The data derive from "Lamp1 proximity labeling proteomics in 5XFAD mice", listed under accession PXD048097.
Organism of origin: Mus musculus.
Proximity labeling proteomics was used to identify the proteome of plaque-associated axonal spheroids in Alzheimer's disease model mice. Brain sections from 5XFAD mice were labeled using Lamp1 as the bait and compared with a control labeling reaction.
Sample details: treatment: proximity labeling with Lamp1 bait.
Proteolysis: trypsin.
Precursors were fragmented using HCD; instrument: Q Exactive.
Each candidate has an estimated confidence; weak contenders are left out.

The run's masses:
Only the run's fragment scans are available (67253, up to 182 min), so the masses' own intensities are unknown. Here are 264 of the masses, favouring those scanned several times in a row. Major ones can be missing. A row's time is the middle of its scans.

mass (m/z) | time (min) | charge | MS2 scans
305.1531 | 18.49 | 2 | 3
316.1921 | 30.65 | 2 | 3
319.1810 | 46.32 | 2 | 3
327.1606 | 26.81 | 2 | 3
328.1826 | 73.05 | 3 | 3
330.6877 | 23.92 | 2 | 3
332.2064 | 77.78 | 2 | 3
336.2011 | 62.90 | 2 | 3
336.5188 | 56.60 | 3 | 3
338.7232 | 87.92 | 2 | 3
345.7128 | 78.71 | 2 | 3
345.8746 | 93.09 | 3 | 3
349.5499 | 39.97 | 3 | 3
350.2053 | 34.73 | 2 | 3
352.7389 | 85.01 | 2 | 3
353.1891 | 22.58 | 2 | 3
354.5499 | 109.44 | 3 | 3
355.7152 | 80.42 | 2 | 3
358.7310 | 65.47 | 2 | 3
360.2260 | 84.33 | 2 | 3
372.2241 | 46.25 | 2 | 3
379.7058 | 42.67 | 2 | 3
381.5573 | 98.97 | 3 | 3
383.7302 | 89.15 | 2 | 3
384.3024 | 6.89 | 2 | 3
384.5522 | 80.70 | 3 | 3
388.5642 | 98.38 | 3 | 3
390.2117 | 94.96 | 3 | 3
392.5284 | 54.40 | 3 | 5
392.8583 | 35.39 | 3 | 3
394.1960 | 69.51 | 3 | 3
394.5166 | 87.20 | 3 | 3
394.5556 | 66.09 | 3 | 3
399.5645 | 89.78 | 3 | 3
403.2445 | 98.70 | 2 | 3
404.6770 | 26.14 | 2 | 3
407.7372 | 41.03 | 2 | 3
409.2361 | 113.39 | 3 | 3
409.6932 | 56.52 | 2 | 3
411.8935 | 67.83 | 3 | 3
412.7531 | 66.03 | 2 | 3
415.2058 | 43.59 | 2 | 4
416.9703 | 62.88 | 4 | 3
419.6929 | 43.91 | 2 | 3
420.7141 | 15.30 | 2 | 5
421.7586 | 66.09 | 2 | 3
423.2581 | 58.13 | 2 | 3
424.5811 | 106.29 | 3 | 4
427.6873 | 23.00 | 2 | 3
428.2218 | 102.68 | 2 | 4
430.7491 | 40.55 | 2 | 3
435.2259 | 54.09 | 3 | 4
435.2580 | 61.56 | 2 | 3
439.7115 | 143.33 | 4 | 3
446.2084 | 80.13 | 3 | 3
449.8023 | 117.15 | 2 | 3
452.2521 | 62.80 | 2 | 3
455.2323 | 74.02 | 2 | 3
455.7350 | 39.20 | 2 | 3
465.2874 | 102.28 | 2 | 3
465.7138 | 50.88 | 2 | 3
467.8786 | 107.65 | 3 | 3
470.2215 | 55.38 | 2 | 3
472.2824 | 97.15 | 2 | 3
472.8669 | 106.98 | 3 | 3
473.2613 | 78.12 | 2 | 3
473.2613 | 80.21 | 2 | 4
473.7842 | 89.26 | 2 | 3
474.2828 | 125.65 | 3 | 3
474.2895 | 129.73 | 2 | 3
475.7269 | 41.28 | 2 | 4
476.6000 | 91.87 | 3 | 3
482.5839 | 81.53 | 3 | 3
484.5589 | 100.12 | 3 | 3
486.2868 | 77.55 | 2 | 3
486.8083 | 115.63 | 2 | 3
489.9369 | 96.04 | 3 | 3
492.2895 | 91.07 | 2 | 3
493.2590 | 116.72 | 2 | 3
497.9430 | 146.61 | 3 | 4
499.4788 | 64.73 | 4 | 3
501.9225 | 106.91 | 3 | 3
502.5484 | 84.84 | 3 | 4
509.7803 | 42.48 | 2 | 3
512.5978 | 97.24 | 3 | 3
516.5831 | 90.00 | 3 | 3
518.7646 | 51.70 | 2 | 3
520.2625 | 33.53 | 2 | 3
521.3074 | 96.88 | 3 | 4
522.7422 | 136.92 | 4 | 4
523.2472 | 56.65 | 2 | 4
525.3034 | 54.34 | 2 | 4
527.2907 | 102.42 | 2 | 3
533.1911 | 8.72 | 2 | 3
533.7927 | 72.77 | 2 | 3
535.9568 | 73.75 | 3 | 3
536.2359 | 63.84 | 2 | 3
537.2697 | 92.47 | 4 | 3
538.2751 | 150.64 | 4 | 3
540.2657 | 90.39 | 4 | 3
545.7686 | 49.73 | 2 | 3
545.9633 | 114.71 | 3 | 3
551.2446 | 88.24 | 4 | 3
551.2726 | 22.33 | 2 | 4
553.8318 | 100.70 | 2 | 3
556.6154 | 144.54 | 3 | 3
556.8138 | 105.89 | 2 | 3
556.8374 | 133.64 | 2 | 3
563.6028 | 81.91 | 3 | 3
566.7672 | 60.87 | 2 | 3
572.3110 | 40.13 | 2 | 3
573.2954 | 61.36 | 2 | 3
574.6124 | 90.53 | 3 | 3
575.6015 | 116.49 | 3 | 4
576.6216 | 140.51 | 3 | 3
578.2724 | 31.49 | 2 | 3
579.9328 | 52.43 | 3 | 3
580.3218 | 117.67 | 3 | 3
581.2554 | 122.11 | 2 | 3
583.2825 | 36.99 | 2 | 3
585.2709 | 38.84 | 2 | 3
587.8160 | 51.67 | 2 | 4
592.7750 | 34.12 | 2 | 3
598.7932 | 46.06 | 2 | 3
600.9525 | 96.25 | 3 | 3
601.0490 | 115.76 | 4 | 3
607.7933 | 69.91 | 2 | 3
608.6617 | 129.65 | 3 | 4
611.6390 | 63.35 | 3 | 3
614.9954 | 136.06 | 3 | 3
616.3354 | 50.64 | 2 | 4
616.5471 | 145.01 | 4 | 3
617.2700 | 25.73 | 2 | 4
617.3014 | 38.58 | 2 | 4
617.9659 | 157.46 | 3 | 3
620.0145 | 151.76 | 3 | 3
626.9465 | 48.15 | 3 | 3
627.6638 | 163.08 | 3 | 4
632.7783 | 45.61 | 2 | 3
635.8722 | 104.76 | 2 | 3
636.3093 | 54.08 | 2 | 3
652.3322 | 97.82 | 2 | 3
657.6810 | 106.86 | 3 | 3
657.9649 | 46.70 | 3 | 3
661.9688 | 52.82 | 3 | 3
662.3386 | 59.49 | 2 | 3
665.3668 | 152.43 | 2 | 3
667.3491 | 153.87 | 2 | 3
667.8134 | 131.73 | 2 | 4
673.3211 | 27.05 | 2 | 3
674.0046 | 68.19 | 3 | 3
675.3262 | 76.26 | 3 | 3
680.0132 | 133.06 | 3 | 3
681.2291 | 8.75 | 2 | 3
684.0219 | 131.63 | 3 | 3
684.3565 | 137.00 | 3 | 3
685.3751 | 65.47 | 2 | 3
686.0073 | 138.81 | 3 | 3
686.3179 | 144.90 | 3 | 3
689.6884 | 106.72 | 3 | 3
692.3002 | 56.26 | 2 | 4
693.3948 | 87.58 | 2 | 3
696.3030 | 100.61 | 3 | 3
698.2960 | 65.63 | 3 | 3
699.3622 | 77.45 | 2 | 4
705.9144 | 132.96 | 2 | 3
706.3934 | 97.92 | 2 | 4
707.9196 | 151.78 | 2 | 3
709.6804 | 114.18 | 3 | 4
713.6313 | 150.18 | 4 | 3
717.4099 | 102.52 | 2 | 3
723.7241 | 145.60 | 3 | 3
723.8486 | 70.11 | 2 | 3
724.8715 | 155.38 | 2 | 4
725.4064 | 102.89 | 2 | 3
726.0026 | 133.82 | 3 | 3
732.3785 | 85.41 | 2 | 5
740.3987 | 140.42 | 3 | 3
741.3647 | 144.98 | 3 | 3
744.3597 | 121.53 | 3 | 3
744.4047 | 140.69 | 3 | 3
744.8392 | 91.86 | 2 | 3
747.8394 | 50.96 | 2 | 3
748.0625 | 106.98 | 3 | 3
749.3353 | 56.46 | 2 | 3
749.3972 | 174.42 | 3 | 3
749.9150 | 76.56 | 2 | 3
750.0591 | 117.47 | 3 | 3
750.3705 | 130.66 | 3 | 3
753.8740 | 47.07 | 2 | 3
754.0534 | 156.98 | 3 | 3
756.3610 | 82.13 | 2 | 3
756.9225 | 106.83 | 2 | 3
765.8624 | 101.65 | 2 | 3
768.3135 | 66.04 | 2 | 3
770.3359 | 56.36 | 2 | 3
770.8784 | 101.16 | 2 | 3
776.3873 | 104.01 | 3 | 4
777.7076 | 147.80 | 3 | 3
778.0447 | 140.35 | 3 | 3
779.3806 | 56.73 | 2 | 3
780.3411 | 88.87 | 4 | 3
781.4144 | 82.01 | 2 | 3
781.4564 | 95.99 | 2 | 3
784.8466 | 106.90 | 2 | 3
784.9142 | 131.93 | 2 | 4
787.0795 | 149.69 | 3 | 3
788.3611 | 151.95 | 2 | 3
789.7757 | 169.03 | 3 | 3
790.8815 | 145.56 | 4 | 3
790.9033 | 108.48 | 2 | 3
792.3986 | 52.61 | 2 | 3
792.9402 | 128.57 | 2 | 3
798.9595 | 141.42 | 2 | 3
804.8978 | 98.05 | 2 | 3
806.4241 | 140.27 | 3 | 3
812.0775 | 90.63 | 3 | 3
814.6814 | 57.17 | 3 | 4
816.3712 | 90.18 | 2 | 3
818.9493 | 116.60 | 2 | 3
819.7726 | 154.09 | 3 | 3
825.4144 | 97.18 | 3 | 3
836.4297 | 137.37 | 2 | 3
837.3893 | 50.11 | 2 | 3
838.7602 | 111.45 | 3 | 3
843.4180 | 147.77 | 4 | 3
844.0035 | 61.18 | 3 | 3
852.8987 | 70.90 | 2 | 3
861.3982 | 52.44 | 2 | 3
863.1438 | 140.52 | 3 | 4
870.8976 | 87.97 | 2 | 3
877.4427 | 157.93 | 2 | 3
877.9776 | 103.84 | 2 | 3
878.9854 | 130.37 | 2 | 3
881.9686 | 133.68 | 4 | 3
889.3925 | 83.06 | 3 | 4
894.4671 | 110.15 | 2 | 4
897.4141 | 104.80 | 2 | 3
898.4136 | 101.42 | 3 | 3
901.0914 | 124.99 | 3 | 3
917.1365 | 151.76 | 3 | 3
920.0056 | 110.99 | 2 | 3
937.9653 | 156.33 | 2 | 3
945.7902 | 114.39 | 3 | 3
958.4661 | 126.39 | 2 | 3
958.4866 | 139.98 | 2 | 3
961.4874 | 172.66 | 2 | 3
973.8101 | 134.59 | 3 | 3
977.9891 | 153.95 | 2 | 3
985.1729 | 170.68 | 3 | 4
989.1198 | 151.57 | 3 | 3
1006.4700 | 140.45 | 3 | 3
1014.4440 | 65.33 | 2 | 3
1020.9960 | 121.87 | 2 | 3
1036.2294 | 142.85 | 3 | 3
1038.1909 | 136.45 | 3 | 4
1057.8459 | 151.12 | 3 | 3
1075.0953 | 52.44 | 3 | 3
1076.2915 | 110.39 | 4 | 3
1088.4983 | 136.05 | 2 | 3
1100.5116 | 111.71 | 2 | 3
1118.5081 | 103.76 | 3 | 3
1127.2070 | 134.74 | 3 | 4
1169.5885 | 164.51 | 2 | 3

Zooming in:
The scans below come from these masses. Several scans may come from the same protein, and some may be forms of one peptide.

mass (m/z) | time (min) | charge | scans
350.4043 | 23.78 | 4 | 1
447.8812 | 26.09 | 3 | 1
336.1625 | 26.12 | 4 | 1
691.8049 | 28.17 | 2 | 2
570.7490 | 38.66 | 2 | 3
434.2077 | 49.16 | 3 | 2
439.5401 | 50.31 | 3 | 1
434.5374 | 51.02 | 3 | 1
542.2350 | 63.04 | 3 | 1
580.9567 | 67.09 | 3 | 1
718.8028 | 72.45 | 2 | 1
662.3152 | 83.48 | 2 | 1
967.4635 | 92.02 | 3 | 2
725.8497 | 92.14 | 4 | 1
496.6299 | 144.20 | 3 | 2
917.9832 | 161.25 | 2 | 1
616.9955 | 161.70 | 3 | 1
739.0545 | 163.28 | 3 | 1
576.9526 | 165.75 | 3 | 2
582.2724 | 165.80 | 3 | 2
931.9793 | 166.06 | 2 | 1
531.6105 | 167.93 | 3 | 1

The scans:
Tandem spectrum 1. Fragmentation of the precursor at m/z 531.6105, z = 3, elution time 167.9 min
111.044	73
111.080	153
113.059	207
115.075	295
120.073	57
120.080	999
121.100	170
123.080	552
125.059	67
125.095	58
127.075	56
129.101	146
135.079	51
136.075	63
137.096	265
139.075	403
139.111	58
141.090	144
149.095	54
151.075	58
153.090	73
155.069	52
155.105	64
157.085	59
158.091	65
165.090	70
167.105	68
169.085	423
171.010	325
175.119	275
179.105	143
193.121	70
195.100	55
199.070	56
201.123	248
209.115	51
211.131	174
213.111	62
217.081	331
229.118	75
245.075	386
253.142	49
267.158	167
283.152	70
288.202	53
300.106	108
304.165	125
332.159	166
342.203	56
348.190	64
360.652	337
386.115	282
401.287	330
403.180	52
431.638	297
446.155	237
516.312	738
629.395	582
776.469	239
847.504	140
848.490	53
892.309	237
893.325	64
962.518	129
Sequence: DEVSSLDAFLDLIR
Confidence in the match: 0.99
Protein: Excitatory amino acid transporter 2 (Slc1a2, P43006)
Fragment matches:
  120.080 imm F
  516.312 y4
  629.395 y5
  245.075 b2
  217.081 a2
  401.287 y3
  175.119 y1
  776.469 y6
  847.504 y7
  962.518 y8
  158.091 y1-NH3
  342.203 LDL internal
  288.202 y2
  403.180 EVSS internal

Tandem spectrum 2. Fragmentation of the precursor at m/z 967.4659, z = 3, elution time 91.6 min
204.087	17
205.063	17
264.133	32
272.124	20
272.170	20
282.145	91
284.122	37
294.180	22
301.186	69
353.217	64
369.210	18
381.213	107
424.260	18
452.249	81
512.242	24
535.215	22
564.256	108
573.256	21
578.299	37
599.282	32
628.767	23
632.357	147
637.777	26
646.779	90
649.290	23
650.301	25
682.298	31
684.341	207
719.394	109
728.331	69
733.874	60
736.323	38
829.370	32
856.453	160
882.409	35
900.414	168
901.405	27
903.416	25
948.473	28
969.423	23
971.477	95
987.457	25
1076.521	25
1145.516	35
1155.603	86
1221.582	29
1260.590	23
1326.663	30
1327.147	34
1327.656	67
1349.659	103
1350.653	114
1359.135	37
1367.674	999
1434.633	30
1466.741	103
Sequence: SPPVAM[+15.9949]ETASTGM[+15.9949]AAVPDALDHSPSSTLK
Confidence in the match: 0.90
Protein: Reticulon-1 (Rtn1, Q8K0T0)
Fragment matches:
  1367.674 y13
  684.341 y13 2+
  900.414 b9
  856.453 y8
  632.357 y6
  1350.653 y13-NH3
  719.394 y7
  381.213 b4
  1466.741 y14
  1349.659 y13-H2O
  971.477 y9
  282.145 b3
  1155.603 y11
  452.249 b5
  728.331 b7
  353.217 a4
  733.874 y14 2+
  578.299 y11 2+
  284.122 PDA internal
  1145.516 b12
  882.409 b9-H2O
  599.282 b6
  829.370 b8
  264.133 b3-H2O
  1434.633 b15
  948.473 y19-H2O 2+
  987.457 b10
  1260.590 y25 2+
  969.423 b10-H2O
  649.290 PDALDH internal
  294.180 PPV internal
  272.124 SPS internal
  205.063 GM[+15.9949] internal

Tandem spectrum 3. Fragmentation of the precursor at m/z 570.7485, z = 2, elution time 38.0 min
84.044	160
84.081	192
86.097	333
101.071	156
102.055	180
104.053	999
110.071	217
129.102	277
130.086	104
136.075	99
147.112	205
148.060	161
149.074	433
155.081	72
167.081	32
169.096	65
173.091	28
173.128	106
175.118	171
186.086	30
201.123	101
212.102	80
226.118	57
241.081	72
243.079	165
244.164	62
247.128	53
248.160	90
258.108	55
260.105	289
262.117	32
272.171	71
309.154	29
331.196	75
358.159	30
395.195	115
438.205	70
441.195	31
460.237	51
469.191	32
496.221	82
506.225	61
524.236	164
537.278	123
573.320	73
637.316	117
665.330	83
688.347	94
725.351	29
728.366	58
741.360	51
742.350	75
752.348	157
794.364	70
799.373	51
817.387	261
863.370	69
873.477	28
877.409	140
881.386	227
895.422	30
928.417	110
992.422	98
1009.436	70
Sequence: MQEDIEM[+15.9949]TK
Confidence in the match: 0.99
Protein: Excitatory amino acid transporter 2 (Slc1a2, P43006)
Fragment matches:
  104.053 imm M
  86.097 imm L/I
  260.105 b2
  129.102 y1-H2O
  817.387 y7-CH4SO
  881.386 y7
  147.112 y1
  84.081 imm K-NH3
  102.055 imm E
  243.079 b2-NH3
  524.236 y4
  84.044 imm E-H2O
  752.348 y6
  101.071 imm Q
  637.316 y5
  395.195 y3
  130.086 y1-NH3
  992.422 y8-NH3
  688.347 y6-CH4SO
  248.160 y2
  496.221 y8-H2O 2+
  331.196 y3-CH4SO
  573.320 y5-CH4SO
  1009.436 y8
  863.370 y7-H2O
  506.225 y4-H2O
  258.108 QE internal
  460.237 y4-CH4SO
  441.195 y7 2+
  358.159 EDI internal

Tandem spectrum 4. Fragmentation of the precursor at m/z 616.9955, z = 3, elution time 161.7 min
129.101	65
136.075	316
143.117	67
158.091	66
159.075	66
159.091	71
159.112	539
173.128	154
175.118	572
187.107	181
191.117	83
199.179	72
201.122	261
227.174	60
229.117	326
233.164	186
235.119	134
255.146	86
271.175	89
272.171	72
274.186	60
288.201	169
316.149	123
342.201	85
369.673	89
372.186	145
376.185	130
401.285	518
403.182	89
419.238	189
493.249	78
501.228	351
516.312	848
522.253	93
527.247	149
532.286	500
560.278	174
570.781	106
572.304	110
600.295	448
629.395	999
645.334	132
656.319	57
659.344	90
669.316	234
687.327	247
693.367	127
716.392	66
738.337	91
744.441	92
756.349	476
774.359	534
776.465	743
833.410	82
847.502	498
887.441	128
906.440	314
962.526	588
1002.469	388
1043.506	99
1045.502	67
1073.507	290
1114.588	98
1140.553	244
Compared with scan 1, the neutral mass is about 256.15 Da heavier. Recurring here: scan 1's y1, y2, y3, y4, y5, y6, y7 and y8. Moved by the same mass: that scan's b2 to 501.228 (b4 here).
Sequence: K[+14.0157]NDEVSSLDAFLDLIR
Confidence in the match: 0.70
Could also be: KND[+14.0157]EVSSLDAFLDLIR, 0.15
Protein: Excitatory amino acid transporter 2 (Slc1a2, P43006)
Fragment matches under the best match:
  629.395 y5
  516.312 y4
  776.465 y6
  962.526 y8
  175.118 y1
  159.112 VS-CO internal
  774.359 b7
  401.285 y3
  847.502 y7
  756.349 b7-H2O
  600.295 b5
  1002.469 b9
  501.228 b4
  229.117 EV internal
  1073.507 b10
  201.122 SL internal
  687.327 b6
  669.316 b6-H2O
  187.107 VS internal
  288.201 y2
  173.128 SL-CO internal
  372.186 b3
  376.185 FLD internal
  887.441 b8
  316.149 EVS internal
  572.304 a5
  403.182 EVSS internal
  271.175 y2-NH3
  342.201 LDL internal
  199.179 LI-CO internal
  158.091 y1-NH3
  227.174 LI internal

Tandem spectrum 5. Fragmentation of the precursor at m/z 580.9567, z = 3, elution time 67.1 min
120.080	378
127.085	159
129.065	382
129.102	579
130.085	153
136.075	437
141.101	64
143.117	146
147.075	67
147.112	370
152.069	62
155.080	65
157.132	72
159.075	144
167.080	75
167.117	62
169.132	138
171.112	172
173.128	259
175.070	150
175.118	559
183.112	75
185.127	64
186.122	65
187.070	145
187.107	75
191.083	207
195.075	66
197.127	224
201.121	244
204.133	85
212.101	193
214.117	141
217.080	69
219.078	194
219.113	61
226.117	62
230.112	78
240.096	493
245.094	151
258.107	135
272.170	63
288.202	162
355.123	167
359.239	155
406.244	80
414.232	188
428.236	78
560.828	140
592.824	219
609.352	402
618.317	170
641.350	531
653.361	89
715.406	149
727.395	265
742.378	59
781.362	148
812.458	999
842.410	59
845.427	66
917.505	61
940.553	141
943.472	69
Sequence: EQDSPPM[+15.9949]KPGALDAIR
Confidence in the match: 0.99
Protein: Reticulon-1 (Rtn1, Q8K0T0)
Fragment matches:
  812.458 y8
  175.118 y1
  641.350 y12 2+
  240.096 b2-H2O
  609.352 y12-CH4SO 2+
  592.824 y11 2+
  355.123 b3-H2O
  288.202 y2
  359.239 y3
  715.406 y7
  940.553 y9
  560.828 y11-CH4SO 2+
  258.107 b2
  230.112 a2
  226.117 PGA internal
  742.378 y14 2+

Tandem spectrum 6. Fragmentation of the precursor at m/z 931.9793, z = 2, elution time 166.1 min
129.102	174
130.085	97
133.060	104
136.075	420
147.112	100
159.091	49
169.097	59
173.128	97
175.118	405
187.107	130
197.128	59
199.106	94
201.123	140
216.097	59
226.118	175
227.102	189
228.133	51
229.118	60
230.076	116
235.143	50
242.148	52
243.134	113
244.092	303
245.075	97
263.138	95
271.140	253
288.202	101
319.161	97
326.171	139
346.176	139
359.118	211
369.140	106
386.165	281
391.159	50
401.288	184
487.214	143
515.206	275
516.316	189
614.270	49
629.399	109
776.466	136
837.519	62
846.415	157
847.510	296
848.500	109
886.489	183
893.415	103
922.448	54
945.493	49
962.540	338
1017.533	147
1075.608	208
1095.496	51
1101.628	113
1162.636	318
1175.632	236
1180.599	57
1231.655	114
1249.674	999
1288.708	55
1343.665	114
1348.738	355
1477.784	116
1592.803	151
Against scan 1, the neutral mass is about 270.13 Da heavier. The peaks in common include scan 1's y1, y2, y3, y4, y5, y6 and y7. Shifted by that mass: that scan's b2 to 515.206 (b4 here).
Sequence: K[+27.9949]NDEVSSLDAFLDLIR
Confidence in the match: 0.85
Protein: Excitatory amino acid transporter 2 (Slc1a2, P43006)
Fragment matches:
  1249.674 y11
  175.118 y1
  1348.738 y12
  962.540 y8
  1162.636 y10
  847.510 y7
  386.165 b3
  515.206 b4
  271.140 b2
  359.118 NDE internal
  1075.608 y9
  516.316 y4
  401.288 y3
  129.102 a1
  1592.803 y14
  487.214 a4
  201.123 SL internal
  776.466 y6
  187.107 VS internal
  1477.784 y13
  230.076 ND internal
  1231.655 y11-H2O
  629.399 y5
  369.140 b3-NH3
  288.202 y2
  173.128 SL-CO internal
  245.075 DE internal
  229.118 EV internal
  169.097 VS-H2O internal
  614.270 b5
  945.493 y8-NH3

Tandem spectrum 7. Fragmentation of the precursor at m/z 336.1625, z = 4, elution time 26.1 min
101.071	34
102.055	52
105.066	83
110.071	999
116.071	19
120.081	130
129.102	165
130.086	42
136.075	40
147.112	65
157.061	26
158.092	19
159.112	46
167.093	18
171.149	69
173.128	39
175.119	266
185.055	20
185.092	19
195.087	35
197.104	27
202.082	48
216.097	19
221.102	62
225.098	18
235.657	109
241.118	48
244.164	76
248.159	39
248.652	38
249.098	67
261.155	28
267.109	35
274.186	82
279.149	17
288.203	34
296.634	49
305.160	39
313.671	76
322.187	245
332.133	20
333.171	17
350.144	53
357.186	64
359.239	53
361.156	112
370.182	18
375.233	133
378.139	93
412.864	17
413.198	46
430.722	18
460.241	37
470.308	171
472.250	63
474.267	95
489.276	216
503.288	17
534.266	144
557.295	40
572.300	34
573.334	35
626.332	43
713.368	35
Sequence: SQEHFSHNTVR
Confidence in the match: 0.99
Protein: Serine/threonine-protein phosphatase 2B catalytic subunit beta isoform (Ppp3cb, P48453)
Fragment matches:
  110.071 imm H
  175.119 y1
  489.276 y4
  375.233 y3
  120.081 imm F
  274.186 y2
  313.671 y5 2+
  249.098 EH-H2O internal
  357.186 y6 2+
  472.250 y4-NH3
  102.055 imm E
  626.332 y5
  305.160 y5-NH3 2+
  713.368 y6
  267.109 EH internal
  101.071 imm Q
  197.104 SH-CO internal
  216.097 b2
  158.092 y1-NH3
  430.722 y7 2+
  225.098 SH internal
  333.171 y8 3+

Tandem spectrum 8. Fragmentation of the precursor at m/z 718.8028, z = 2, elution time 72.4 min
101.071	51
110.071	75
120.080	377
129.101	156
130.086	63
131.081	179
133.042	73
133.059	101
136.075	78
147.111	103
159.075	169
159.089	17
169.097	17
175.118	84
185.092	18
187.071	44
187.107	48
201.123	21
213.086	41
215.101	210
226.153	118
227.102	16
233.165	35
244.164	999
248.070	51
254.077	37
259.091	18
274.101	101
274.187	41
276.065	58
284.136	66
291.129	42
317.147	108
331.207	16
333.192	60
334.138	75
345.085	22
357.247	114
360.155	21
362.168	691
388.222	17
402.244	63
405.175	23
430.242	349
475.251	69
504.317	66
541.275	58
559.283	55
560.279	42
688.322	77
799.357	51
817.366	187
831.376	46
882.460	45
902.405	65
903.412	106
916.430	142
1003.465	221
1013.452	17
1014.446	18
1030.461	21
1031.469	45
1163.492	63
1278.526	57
Sequence: SADC[+57.0215]SVEEEPWK
Confidence in the match: 0.99
Protein: Excitatory amino acid transporter 2 (Slc1a2, P43006)
Fragment matches:
  430.242 y3
  1003.465 y8
  817.366 y6
  131.081 a2
  159.075 b2
  129.101 y1-H2O
  916.430 y7
  147.111 y1
  274.101 b3
  688.322 y5
  133.042 imm C(cam)
  1163.492 y9
  130.086 y1-NH3
  333.192 y2
  541.275 y4-H2O
  1278.526 y10
  559.283 y4
  799.357 y6-H2O
  159.089 imm W

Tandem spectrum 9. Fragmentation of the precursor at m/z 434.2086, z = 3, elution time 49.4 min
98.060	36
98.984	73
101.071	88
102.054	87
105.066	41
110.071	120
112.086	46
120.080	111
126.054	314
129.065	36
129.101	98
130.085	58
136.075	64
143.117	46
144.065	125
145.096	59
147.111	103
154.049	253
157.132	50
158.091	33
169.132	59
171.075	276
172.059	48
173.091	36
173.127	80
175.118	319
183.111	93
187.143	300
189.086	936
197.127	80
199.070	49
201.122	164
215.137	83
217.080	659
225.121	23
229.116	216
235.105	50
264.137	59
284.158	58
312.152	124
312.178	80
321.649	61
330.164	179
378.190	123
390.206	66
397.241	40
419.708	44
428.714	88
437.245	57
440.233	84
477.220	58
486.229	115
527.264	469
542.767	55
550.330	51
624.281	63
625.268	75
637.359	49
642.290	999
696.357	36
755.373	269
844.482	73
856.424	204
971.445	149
Sequence: SELDTIDSQHR
Confidence in the match: 0.99
Protein: Excitatory amino acid transporter 2 (Slc1a2, P43006)
Fragment matches:
  642.290 y5
  189.086 a2
  217.080 b2
  527.264 y4
  175.118 y1
  187.143 TI-CO internal
  755.373 y6
  229.116 LD internal
  856.424 y7
  330.164 b3
  201.122 LD-CO internal
  971.445 y8
  312.152 b3-H2O
  378.190 y6 2+
  110.071 imm H
  486.229 y8 2+
  428.714 y7 2+
  101.071 imm Q
  102.054 imm E
  440.233 y3
  215.137 TI internal
  312.178 y2
  197.127 TI-H2O internal
  625.268 y5-NH3
  624.281 y5-H2O
  321.649 y5 2+
  264.137 y4 2+
  477.220 y8-H2O 2+
  542.767 y9 2+
  199.070 b2-H2O
  112.086 imm R-NH3
  419.708 y7-H2O 2+
  158.091 y1-NH3

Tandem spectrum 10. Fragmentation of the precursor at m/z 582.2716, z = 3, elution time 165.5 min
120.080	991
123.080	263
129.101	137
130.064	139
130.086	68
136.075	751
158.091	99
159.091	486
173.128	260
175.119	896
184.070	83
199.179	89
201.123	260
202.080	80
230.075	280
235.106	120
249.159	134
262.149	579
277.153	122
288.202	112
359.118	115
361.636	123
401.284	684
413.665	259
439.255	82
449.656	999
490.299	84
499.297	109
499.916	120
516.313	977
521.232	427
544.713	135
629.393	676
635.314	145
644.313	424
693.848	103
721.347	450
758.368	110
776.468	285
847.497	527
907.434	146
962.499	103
Compared with scan 1, the neutral mass is about 151.98 Da heavier. Recurring here: that scan's y1, y2, y3, y4, y5, y6 and y7.
Sequence: NDEVSSLDAFLDLIR and a calcium ion in place of two protons (+37.947 Da), position not fixed by the fragments
Confidence in the match: 0.90
Protein: Excitatory amino acid transporter 2 (Slc1a2, P43006)
Fragment matches:
  120.080 imm F
  516.313 y4
  175.119 y1
  401.284 y3
  629.393 y5
  847.497 y7
  644.313 y11 2+
  776.468 y6
  230.075 b2
  201.123 SL internal
  173.128 SL-CO internal
  635.314 y11-H2O 2+
  359.118 b3
  288.202 y2
  758.368 y13 2+
  693.848 y12 2+
  158.091 y1-NH3
  202.080 a2

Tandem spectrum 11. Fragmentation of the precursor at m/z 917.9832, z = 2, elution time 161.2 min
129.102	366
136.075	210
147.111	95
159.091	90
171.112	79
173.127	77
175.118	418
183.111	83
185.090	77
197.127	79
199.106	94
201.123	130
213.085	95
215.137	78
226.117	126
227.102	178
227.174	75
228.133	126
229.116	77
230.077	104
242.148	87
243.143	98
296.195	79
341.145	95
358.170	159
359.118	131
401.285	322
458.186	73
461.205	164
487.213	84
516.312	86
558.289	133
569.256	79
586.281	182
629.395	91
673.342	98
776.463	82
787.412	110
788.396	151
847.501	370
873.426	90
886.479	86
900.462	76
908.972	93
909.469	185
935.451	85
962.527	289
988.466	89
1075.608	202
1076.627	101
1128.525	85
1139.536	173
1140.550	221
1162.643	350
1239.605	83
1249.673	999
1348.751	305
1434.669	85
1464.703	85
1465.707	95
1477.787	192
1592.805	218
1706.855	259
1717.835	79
Relative to scan 6, this peptide measures about 27.99 Da lighter. Recurring here: that scan's y7, y8, y9, y10, y11, y12, y13 and y14. Shifted by that mass: that scan's b2 to 243.143, b3 to 358.170, b4 to 487.213, b5 to 586.281.
Sequence: KNDEVSSLDAFLDLIR
Confidence in the match: 0.99
Protein: Excitatory amino acid transporter 2 (Slc1a2, P43006)
Fragment matches:
  1249.673 y11
  175.118 y1
  847.501 y7
  1162.643 y10
  401.285 y3
  1348.751 y12
  962.527 y8
  1706.855 y15
  1592.805 y14
  1075.608 y9
  1477.787 y13
  909.469 p-NH3 2+
  586.281 b5
  358.170 b3
  788.396 y14-NH3 2+
  558.289 a5
  359.118 NDE internal
  201.123 SL internal
  226.117 b2-NH3
  230.077 ND internal
  243.143 b2
  341.145 b3-NH3
  908.972 p-H2O 2+
  629.395 y5
  873.426 b8
  516.312 y4
  1434.669 b13
  487.213 b4
  183.111 SL-H2O internal
  776.463 y6
  569.256 b5-NH3
  229.116 EV internal
  173.127 SL-CO internal
  227.174 LI internal
  458.186 NDEV internal

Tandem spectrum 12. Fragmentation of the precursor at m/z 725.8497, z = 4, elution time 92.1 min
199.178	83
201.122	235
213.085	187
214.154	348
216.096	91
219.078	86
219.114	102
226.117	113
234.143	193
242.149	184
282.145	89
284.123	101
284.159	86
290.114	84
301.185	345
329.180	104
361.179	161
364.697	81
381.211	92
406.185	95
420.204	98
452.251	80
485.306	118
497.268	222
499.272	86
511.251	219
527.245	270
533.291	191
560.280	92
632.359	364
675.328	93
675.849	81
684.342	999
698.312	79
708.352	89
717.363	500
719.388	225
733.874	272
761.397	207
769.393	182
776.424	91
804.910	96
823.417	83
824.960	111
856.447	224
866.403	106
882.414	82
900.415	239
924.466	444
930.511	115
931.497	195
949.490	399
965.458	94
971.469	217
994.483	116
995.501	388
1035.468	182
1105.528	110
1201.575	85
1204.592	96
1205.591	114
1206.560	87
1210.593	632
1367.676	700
The same neutral mass as scan 2, at another charge. The peaks in common include that scan's b9, y6, y7, y8, y9, y13, y13 2+ and y14 2+.
Sequence: SPPVAM[+15.9949]ETASTGM[+15.9949]AAVPDALDHSPSSTLK
Confidence in the match: 0.90
Protein: Reticulon-1 (Rtn1, Q8K0T0)
Fragment matches:
  684.342 y13 2+
  1367.676 y13
  632.359 y6
  733.874 y14 2+
  900.415 b9
  719.388 y7
  856.447 y8
  971.469 y9
  769.393 y15 2+
  284.123 PDA internal
  804.910 y16 2+
  675.328 y13-H2O 2+
  381.211 b4
  282.145 b3
  290.114 M[+15.9949]AA internal
  882.414 b9-H2O
  452.251 b5
Probably co-isolated: QISQAYEVLADSK [z=2] - y2 234.143, b2 242.149, b3 329.180, y4 420.204, y5 533.291, y7 761.397, y8 924.466, y9 995.501, y11 1210.593

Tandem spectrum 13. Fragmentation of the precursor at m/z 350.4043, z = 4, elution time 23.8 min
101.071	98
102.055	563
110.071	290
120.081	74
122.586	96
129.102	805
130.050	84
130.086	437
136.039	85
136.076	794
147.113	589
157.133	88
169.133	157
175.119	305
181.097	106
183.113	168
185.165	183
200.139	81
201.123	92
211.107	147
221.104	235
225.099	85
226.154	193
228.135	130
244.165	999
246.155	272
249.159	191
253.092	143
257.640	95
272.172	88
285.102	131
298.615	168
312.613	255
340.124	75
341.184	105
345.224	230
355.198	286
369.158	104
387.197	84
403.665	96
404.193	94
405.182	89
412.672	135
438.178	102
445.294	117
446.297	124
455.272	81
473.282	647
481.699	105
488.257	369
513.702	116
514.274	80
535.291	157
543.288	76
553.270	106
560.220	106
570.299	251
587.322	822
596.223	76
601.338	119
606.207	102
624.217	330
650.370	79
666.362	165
Sequence: M[+15.9949]HDSHLSSDEPK
Confidence in the match: 0.99
Protein: Excitatory amino acid transporter 2 (Slc1a2, P43006)
Fragment matches:
  244.165 y2
  129.102 y1-H2O
  147.113 y1
  102.055 imm E
  130.086 y1-NH3
  624.217 b5
  110.071 imm H
  355.198 y3-H2O
  312.613 b5 2+
  221.104 b2-CH4SO
  226.154 y2-H2O
  412.672 b7 2+
  285.102 b2
  513.702 b9 2+
  560.220 b5-CH4SO
  369.158 b6 2+
  606.207 b5-H2O
  122.586 y2 2+
  403.665 b7-H2O 2+
  596.223 a5
  340.124 HDS internal

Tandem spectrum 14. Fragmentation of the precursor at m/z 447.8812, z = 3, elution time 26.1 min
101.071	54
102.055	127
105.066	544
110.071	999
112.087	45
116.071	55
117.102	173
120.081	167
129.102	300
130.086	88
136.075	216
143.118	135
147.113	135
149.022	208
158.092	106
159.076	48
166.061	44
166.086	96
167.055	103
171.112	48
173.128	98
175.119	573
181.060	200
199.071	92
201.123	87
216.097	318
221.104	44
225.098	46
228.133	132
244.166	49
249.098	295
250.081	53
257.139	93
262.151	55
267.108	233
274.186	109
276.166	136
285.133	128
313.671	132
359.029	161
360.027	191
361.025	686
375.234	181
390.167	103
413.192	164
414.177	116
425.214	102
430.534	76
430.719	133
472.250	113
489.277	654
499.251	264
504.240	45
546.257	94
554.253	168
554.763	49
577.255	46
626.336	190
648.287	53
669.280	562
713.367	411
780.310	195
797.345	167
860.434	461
The same neutral mass as scan 7, at another charge and at about the same time. The peaks in common include scan 7's y1, y2, y3, y4, y5, y5 2+, y6 and y7 2+.
Sequence: SQEHFSHNTVR
Confidence in the match: 0.99
Protein: Serine/threonine-protein phosphatase 2B catalytic subunit beta isoform (Ppp3cb, P48453)
Fragment matches:
  110.071 imm H
  489.277 y4
  175.119 y1
  860.434 y7
  713.367 y6
  216.097 b2
  249.098 EH-H2O internal
  499.251 y8 2+
  267.108 EH internal
  626.336 y5
  375.234 y3
  120.081 imm F
  430.719 y7 2+
  313.671 y5 2+
  285.133 HF internal
  102.055 imm E
  414.177 EHF internal
  472.250 y4-NH3
  274.186 y2
  158.092 y1-NH3
  173.128 TV-CO internal
  257.139 HF-CO internal
  199.071 b2-NH3
  201.123 TV internal
  101.071 imm Q
  554.763 y9-H2O 2+
  225.098 SH internal
  112.087 imm R-NH3

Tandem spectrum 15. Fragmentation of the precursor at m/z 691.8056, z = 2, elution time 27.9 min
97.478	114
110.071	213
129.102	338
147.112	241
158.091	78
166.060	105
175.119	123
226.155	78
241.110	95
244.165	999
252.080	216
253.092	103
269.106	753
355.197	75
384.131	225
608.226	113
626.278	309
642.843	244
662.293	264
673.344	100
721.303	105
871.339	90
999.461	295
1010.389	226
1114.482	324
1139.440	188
Compared with scan 13, the neutral mass is about 15.99 Da lighter. Shared peaks include scan 13's y1 and y2. Shifted by that mass: that scan's b2 to 269.106, b5 to 608.226.
Sequence: MHDSHLSSDEPK
Confidence in the match: 0.99
Protein: Excitatory amino acid transporter 2 (Slc1a2, P43006)
Fragment matches:
  244.165 y2
  269.106 b2
  129.102 y1-H2O
  1114.482 y10
  626.278 y11 2+
  999.461 y9
  662.293 y6
  147.112 y1
  1010.389 b9
  384.131 b3
  110.071 imm H
  1139.440 b10
  608.226 b5
  721.303 b6
  253.092 HD internal
  241.110 a2
  226.155 y2-H2O
  355.197 y3-H2O

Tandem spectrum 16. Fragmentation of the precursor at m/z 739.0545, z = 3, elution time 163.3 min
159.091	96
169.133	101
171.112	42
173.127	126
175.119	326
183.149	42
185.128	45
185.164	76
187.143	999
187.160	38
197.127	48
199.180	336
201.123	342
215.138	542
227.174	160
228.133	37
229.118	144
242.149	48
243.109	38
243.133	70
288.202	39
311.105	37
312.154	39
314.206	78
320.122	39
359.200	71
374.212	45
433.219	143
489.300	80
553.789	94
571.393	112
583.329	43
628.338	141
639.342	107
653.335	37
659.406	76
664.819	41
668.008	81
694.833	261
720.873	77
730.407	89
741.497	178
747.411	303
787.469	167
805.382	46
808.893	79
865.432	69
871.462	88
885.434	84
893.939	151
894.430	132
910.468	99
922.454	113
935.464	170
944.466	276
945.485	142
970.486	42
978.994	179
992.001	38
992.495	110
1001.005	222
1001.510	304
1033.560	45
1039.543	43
Sequence: not identified

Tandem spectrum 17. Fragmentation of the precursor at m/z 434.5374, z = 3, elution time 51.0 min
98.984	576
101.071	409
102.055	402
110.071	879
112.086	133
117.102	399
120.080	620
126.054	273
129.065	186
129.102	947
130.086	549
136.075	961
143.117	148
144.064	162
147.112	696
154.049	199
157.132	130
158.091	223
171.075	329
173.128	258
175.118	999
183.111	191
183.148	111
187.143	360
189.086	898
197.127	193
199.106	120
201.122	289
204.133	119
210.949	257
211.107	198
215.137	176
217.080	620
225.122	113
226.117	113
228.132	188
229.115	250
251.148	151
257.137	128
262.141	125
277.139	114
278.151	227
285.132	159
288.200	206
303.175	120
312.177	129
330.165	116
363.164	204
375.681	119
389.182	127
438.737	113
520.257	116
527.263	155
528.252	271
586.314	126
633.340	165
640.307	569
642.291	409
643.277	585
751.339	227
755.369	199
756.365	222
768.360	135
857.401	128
Compared with scan 9, the neutral mass is about 0.99 Da heavier. Shared peaks include that scan's b2, b3, y1 and y2. Shifted by that mass: that scan's y4 to 528.252, y5 to 643.277, y6 to 756.365, y7 to 857.401.
Sequence: SELDTIDSQ[+0.9840]HR
Confidence in the match: 0.95
Protein: Excitatory amino acid transporter 2 (Slc1a2, P43006)
Fragment matches:
  175.118 y1
  189.086 a2
  110.071 imm H
  217.080 b2
  643.277 y5
  102.055 imm E
  528.252 y4
  158.091 y1-NH3
  756.365 y6
  112.086 imm R-NH3
  312.177 y2
  857.401 y7
  330.165 b3

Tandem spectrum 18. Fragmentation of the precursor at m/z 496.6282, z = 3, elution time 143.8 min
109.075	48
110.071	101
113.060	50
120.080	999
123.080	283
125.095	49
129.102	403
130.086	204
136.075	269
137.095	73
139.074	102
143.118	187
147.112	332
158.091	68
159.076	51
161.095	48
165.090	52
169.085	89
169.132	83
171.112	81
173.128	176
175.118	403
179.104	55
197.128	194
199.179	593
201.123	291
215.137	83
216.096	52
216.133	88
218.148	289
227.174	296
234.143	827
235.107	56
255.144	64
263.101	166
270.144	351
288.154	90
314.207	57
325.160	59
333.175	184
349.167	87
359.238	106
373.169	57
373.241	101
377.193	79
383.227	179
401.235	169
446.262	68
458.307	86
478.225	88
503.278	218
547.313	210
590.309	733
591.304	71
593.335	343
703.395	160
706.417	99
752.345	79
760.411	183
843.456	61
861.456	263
Sequence: IISSLITGLSGLDAK
Confidence in the match: 0.99
Protein: Excitatory amino acid transporter 2 (Slc1a2, P43006)
Fragment matches:
  590.309 y6
  199.179 a2
  129.102 y1-H2O
  270.144 ISS-H2O internal
  147.112 y1
  227.174 b2
  201.123 y2-NH3
  218.148 y2
  861.456 y9
  503.278 y5
  130.086 y1-NH3
  333.175 y3
  760.411 y8
  383.227 b4-H2O
  401.235 b4
  703.395 y7
  373.241 a4
  288.154 ISS internal
  446.262 y4
  843.456 y9-H2O
  373.169 SGLD internal
  314.207 b3

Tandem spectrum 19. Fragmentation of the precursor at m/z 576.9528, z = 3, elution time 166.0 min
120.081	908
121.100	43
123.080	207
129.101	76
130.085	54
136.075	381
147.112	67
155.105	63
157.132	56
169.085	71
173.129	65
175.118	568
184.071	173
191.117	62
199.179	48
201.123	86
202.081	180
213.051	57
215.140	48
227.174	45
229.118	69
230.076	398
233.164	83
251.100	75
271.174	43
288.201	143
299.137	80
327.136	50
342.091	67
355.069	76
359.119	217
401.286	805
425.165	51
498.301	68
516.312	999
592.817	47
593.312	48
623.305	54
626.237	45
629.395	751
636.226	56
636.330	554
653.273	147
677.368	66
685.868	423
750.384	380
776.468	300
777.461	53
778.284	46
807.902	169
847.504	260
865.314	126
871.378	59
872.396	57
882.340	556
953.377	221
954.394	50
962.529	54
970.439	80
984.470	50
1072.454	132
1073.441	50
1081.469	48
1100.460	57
Relative to scan 10, the neutral mass is about 15.96 Da lighter. Shared peaks include scan 10's b3, y1, y2, y3, y4, y5, y6 and y7. Shifted by that mass, divided by the ion's charge: scan 10's y11 2+ to 636.330, y12 2+ to 685.868, y13 2+ to 750.384.
Sequence: NDEVSSLDAFLDLIR with a sodium ion in place of a proton (+21.982 Da) (unlocalised)
Confidence in the match: 0.90
Protein: Excitatory amino acid transporter 2 (Slc1a2, P43006)
Fragment matches:
  516.312 y4
  120.081 imm F
  401.286 y3
  629.395 y5
  175.118 y1
  882.340 b8
  636.330 y11 2+
  685.868 y12 2+
  230.076 b2
  750.384 y13 2+
  776.468 y6
  847.504 y7
  953.377 b9
  359.119 b3
  202.081 a2
  807.902 y14 2+
  288.201 y2
  1072.454 a10
  865.314 b8-NH3
  201.123 SL internal
  251.100 LD[+21.9819] internal
  229.118 EV internal
  498.301 y4-H2O
  342.091 b3-NH3
  173.129 SL-CO internal
  213.051 b2-NH3
  1100.460 b10
  425.165 SSLD[+21.9819] internal
  199.179 LI-CO internal
  592.817 y10 2+
  227.174 LI internal
  271.174 y2-NH3

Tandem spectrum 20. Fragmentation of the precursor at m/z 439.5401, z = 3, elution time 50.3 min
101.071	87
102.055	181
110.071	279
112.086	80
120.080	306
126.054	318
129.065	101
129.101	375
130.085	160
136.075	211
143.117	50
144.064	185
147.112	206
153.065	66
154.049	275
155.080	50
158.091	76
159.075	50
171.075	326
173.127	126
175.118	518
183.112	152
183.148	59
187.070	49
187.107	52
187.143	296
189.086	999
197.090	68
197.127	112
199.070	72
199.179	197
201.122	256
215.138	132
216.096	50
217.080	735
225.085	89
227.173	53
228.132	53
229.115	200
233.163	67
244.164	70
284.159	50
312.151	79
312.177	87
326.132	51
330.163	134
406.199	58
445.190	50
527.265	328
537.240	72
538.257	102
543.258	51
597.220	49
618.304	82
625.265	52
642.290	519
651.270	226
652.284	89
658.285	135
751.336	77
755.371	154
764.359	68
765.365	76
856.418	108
Sequence: none found

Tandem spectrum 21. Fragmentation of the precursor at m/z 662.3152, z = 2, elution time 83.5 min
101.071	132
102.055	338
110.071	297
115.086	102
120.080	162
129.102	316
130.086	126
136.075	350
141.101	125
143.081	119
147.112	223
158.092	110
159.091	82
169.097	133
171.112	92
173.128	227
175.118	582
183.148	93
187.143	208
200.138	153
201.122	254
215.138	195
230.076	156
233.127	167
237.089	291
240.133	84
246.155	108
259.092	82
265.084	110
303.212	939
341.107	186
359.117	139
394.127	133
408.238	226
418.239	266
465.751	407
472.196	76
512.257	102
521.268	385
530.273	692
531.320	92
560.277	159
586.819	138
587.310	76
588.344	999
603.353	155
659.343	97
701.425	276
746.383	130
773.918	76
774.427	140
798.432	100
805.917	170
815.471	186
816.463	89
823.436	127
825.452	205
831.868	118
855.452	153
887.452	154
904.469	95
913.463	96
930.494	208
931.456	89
Sequence: C[+47.9847]LEDNLGIDKR
Confidence in the match: 0.90
Protein: Excitatory amino acid transporter 2 (Slc1a2, P43006)
Fragment matches:
  588.344 y5
  303.212 y2
  530.273 y9 2+
  175.118 y1
  465.751 y8 2+
  521.268 y9-H2O 2+
  102.055 imm E
  237.089 a2
  701.425 y6
  418.239 y3
  408.238 y7 2+
  930.494 y8
  341.107 EDN-H2O internal
  815.471 y7
  230.076 DN internal
  359.117 EDN internal
  586.819 y10 2+
  394.127 b3
  265.084 b2
  158.092 y1-NH3
  913.463 y8-NH3
  531.320 y4
  171.112 LG internal

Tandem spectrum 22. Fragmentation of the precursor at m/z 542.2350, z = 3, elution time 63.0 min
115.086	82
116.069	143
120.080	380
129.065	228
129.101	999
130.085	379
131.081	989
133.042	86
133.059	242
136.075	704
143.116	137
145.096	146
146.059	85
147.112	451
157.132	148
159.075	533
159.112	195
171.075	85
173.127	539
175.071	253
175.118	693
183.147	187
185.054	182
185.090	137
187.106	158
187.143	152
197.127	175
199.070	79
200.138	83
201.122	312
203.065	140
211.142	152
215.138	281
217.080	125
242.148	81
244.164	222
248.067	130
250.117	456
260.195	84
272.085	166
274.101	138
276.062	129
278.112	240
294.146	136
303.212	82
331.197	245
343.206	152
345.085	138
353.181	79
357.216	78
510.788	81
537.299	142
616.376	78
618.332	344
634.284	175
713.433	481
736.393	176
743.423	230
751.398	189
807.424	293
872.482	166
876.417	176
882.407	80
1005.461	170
Against scan 8, this peptide measures about 188.09 Da heavier. Shared peaks include that scan's b2 and b3. Moved by the same mass: that scan's y3 to 618.332 (y4 here), y5 to 876.417 (y6 here), y6 to 1005.461 (y7 here).
Sequence: SADC[+57.0215]SVEEEPW[+31.9898]KR
Confidence in the match: 0.85
Protein: Excitatory amino acid transporter 2 (Slc1a2, P43006)
Fragment matches:
  131.081 a2
  175.118 y1
  159.075 b2
  618.332 y4
  876.417 y6
  1005.461 y7
  274.101 b3
  133.042 imm C(cam)
  303.212 y2

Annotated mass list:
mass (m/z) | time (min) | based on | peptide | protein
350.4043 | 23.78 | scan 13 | M[+15.9949]HDSHLSSDEPK | Slc1a2
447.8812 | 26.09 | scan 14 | SQEHFSHNTVR | Ppp3cb
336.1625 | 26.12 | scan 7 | SQEHFSHNTVR | Ppp3cb
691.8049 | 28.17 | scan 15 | MHDSHLSSDEPK | Slc1a2
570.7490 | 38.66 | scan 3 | MQEDIEM[+15.9949]TK | Slc1a2
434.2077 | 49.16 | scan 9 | SELDTIDSQHR | Slc1a2
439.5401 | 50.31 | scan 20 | unassigned | -
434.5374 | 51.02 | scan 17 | SELDTIDSQ[+0.9840]HR | Slc1a2
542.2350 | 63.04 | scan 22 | SADC[+57.0215]SVEEEPW[+31.9898]KR | Slc1a2
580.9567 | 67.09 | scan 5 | EQDSPPM[+15.9949]KPGALDAIR | Rtn1
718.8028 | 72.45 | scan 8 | SADC[+57.0215]SVEEEPWK | Slc1a2
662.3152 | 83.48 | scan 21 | C[+47.9847]LEDNLGIDKR | Slc1a2
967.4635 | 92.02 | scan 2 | SPPVAM[+15.9949]ETASTGM[+15.9949]AAVPDALDHSPSSTLK | Rtn1
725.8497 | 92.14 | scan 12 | SPPVAM[+15.9949]ETASTGM[+15.9949]AAVPDALDHSPSSTLK | Rtn1
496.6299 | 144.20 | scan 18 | IISSLITGLSGLDAK | Slc1a2
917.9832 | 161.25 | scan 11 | KNDEVSSLDAFLDLIR | Slc1a2
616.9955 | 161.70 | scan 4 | K[+14.0157]NDEVSSLDAFLDLIR (site uncertain) | Slc1a2
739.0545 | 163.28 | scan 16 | unassigned | -
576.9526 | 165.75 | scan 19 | NDEVSSLDAFLDLIR with a sodium ion in place of a proton (+21.982 Da) (unlocalised) | Slc1a2
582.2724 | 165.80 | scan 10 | NDEVSSLDAFLDLIR plus a calcium ion in place of two protons (+37.947 Da), site not determined | Slc1a2
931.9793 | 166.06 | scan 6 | K[+27.9949]NDEVSSLDAFLDLIR | Slc1a2
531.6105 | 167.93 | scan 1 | DEVSSLDAFLDLIR | Slc1a2

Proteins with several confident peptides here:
- Scans 1, 3, 4, 6, 8, 9, 10, 11, 13, 15, 17, 18, 19, 21 and 22: 10 peptides of Excitatory amino acid transporter 2 (Slc1a2, P43006). These scans cover residues 18-29, 97-111, 158-173, 373-383, 498-517 and 558-570 of its 572 residues.
- Scans 2, 5 and 12: 2 peptides of Reticulon-1 (Rtn1, Q8K0T0). These scans cover residues 70-98 and 484-499 of its 780 residues.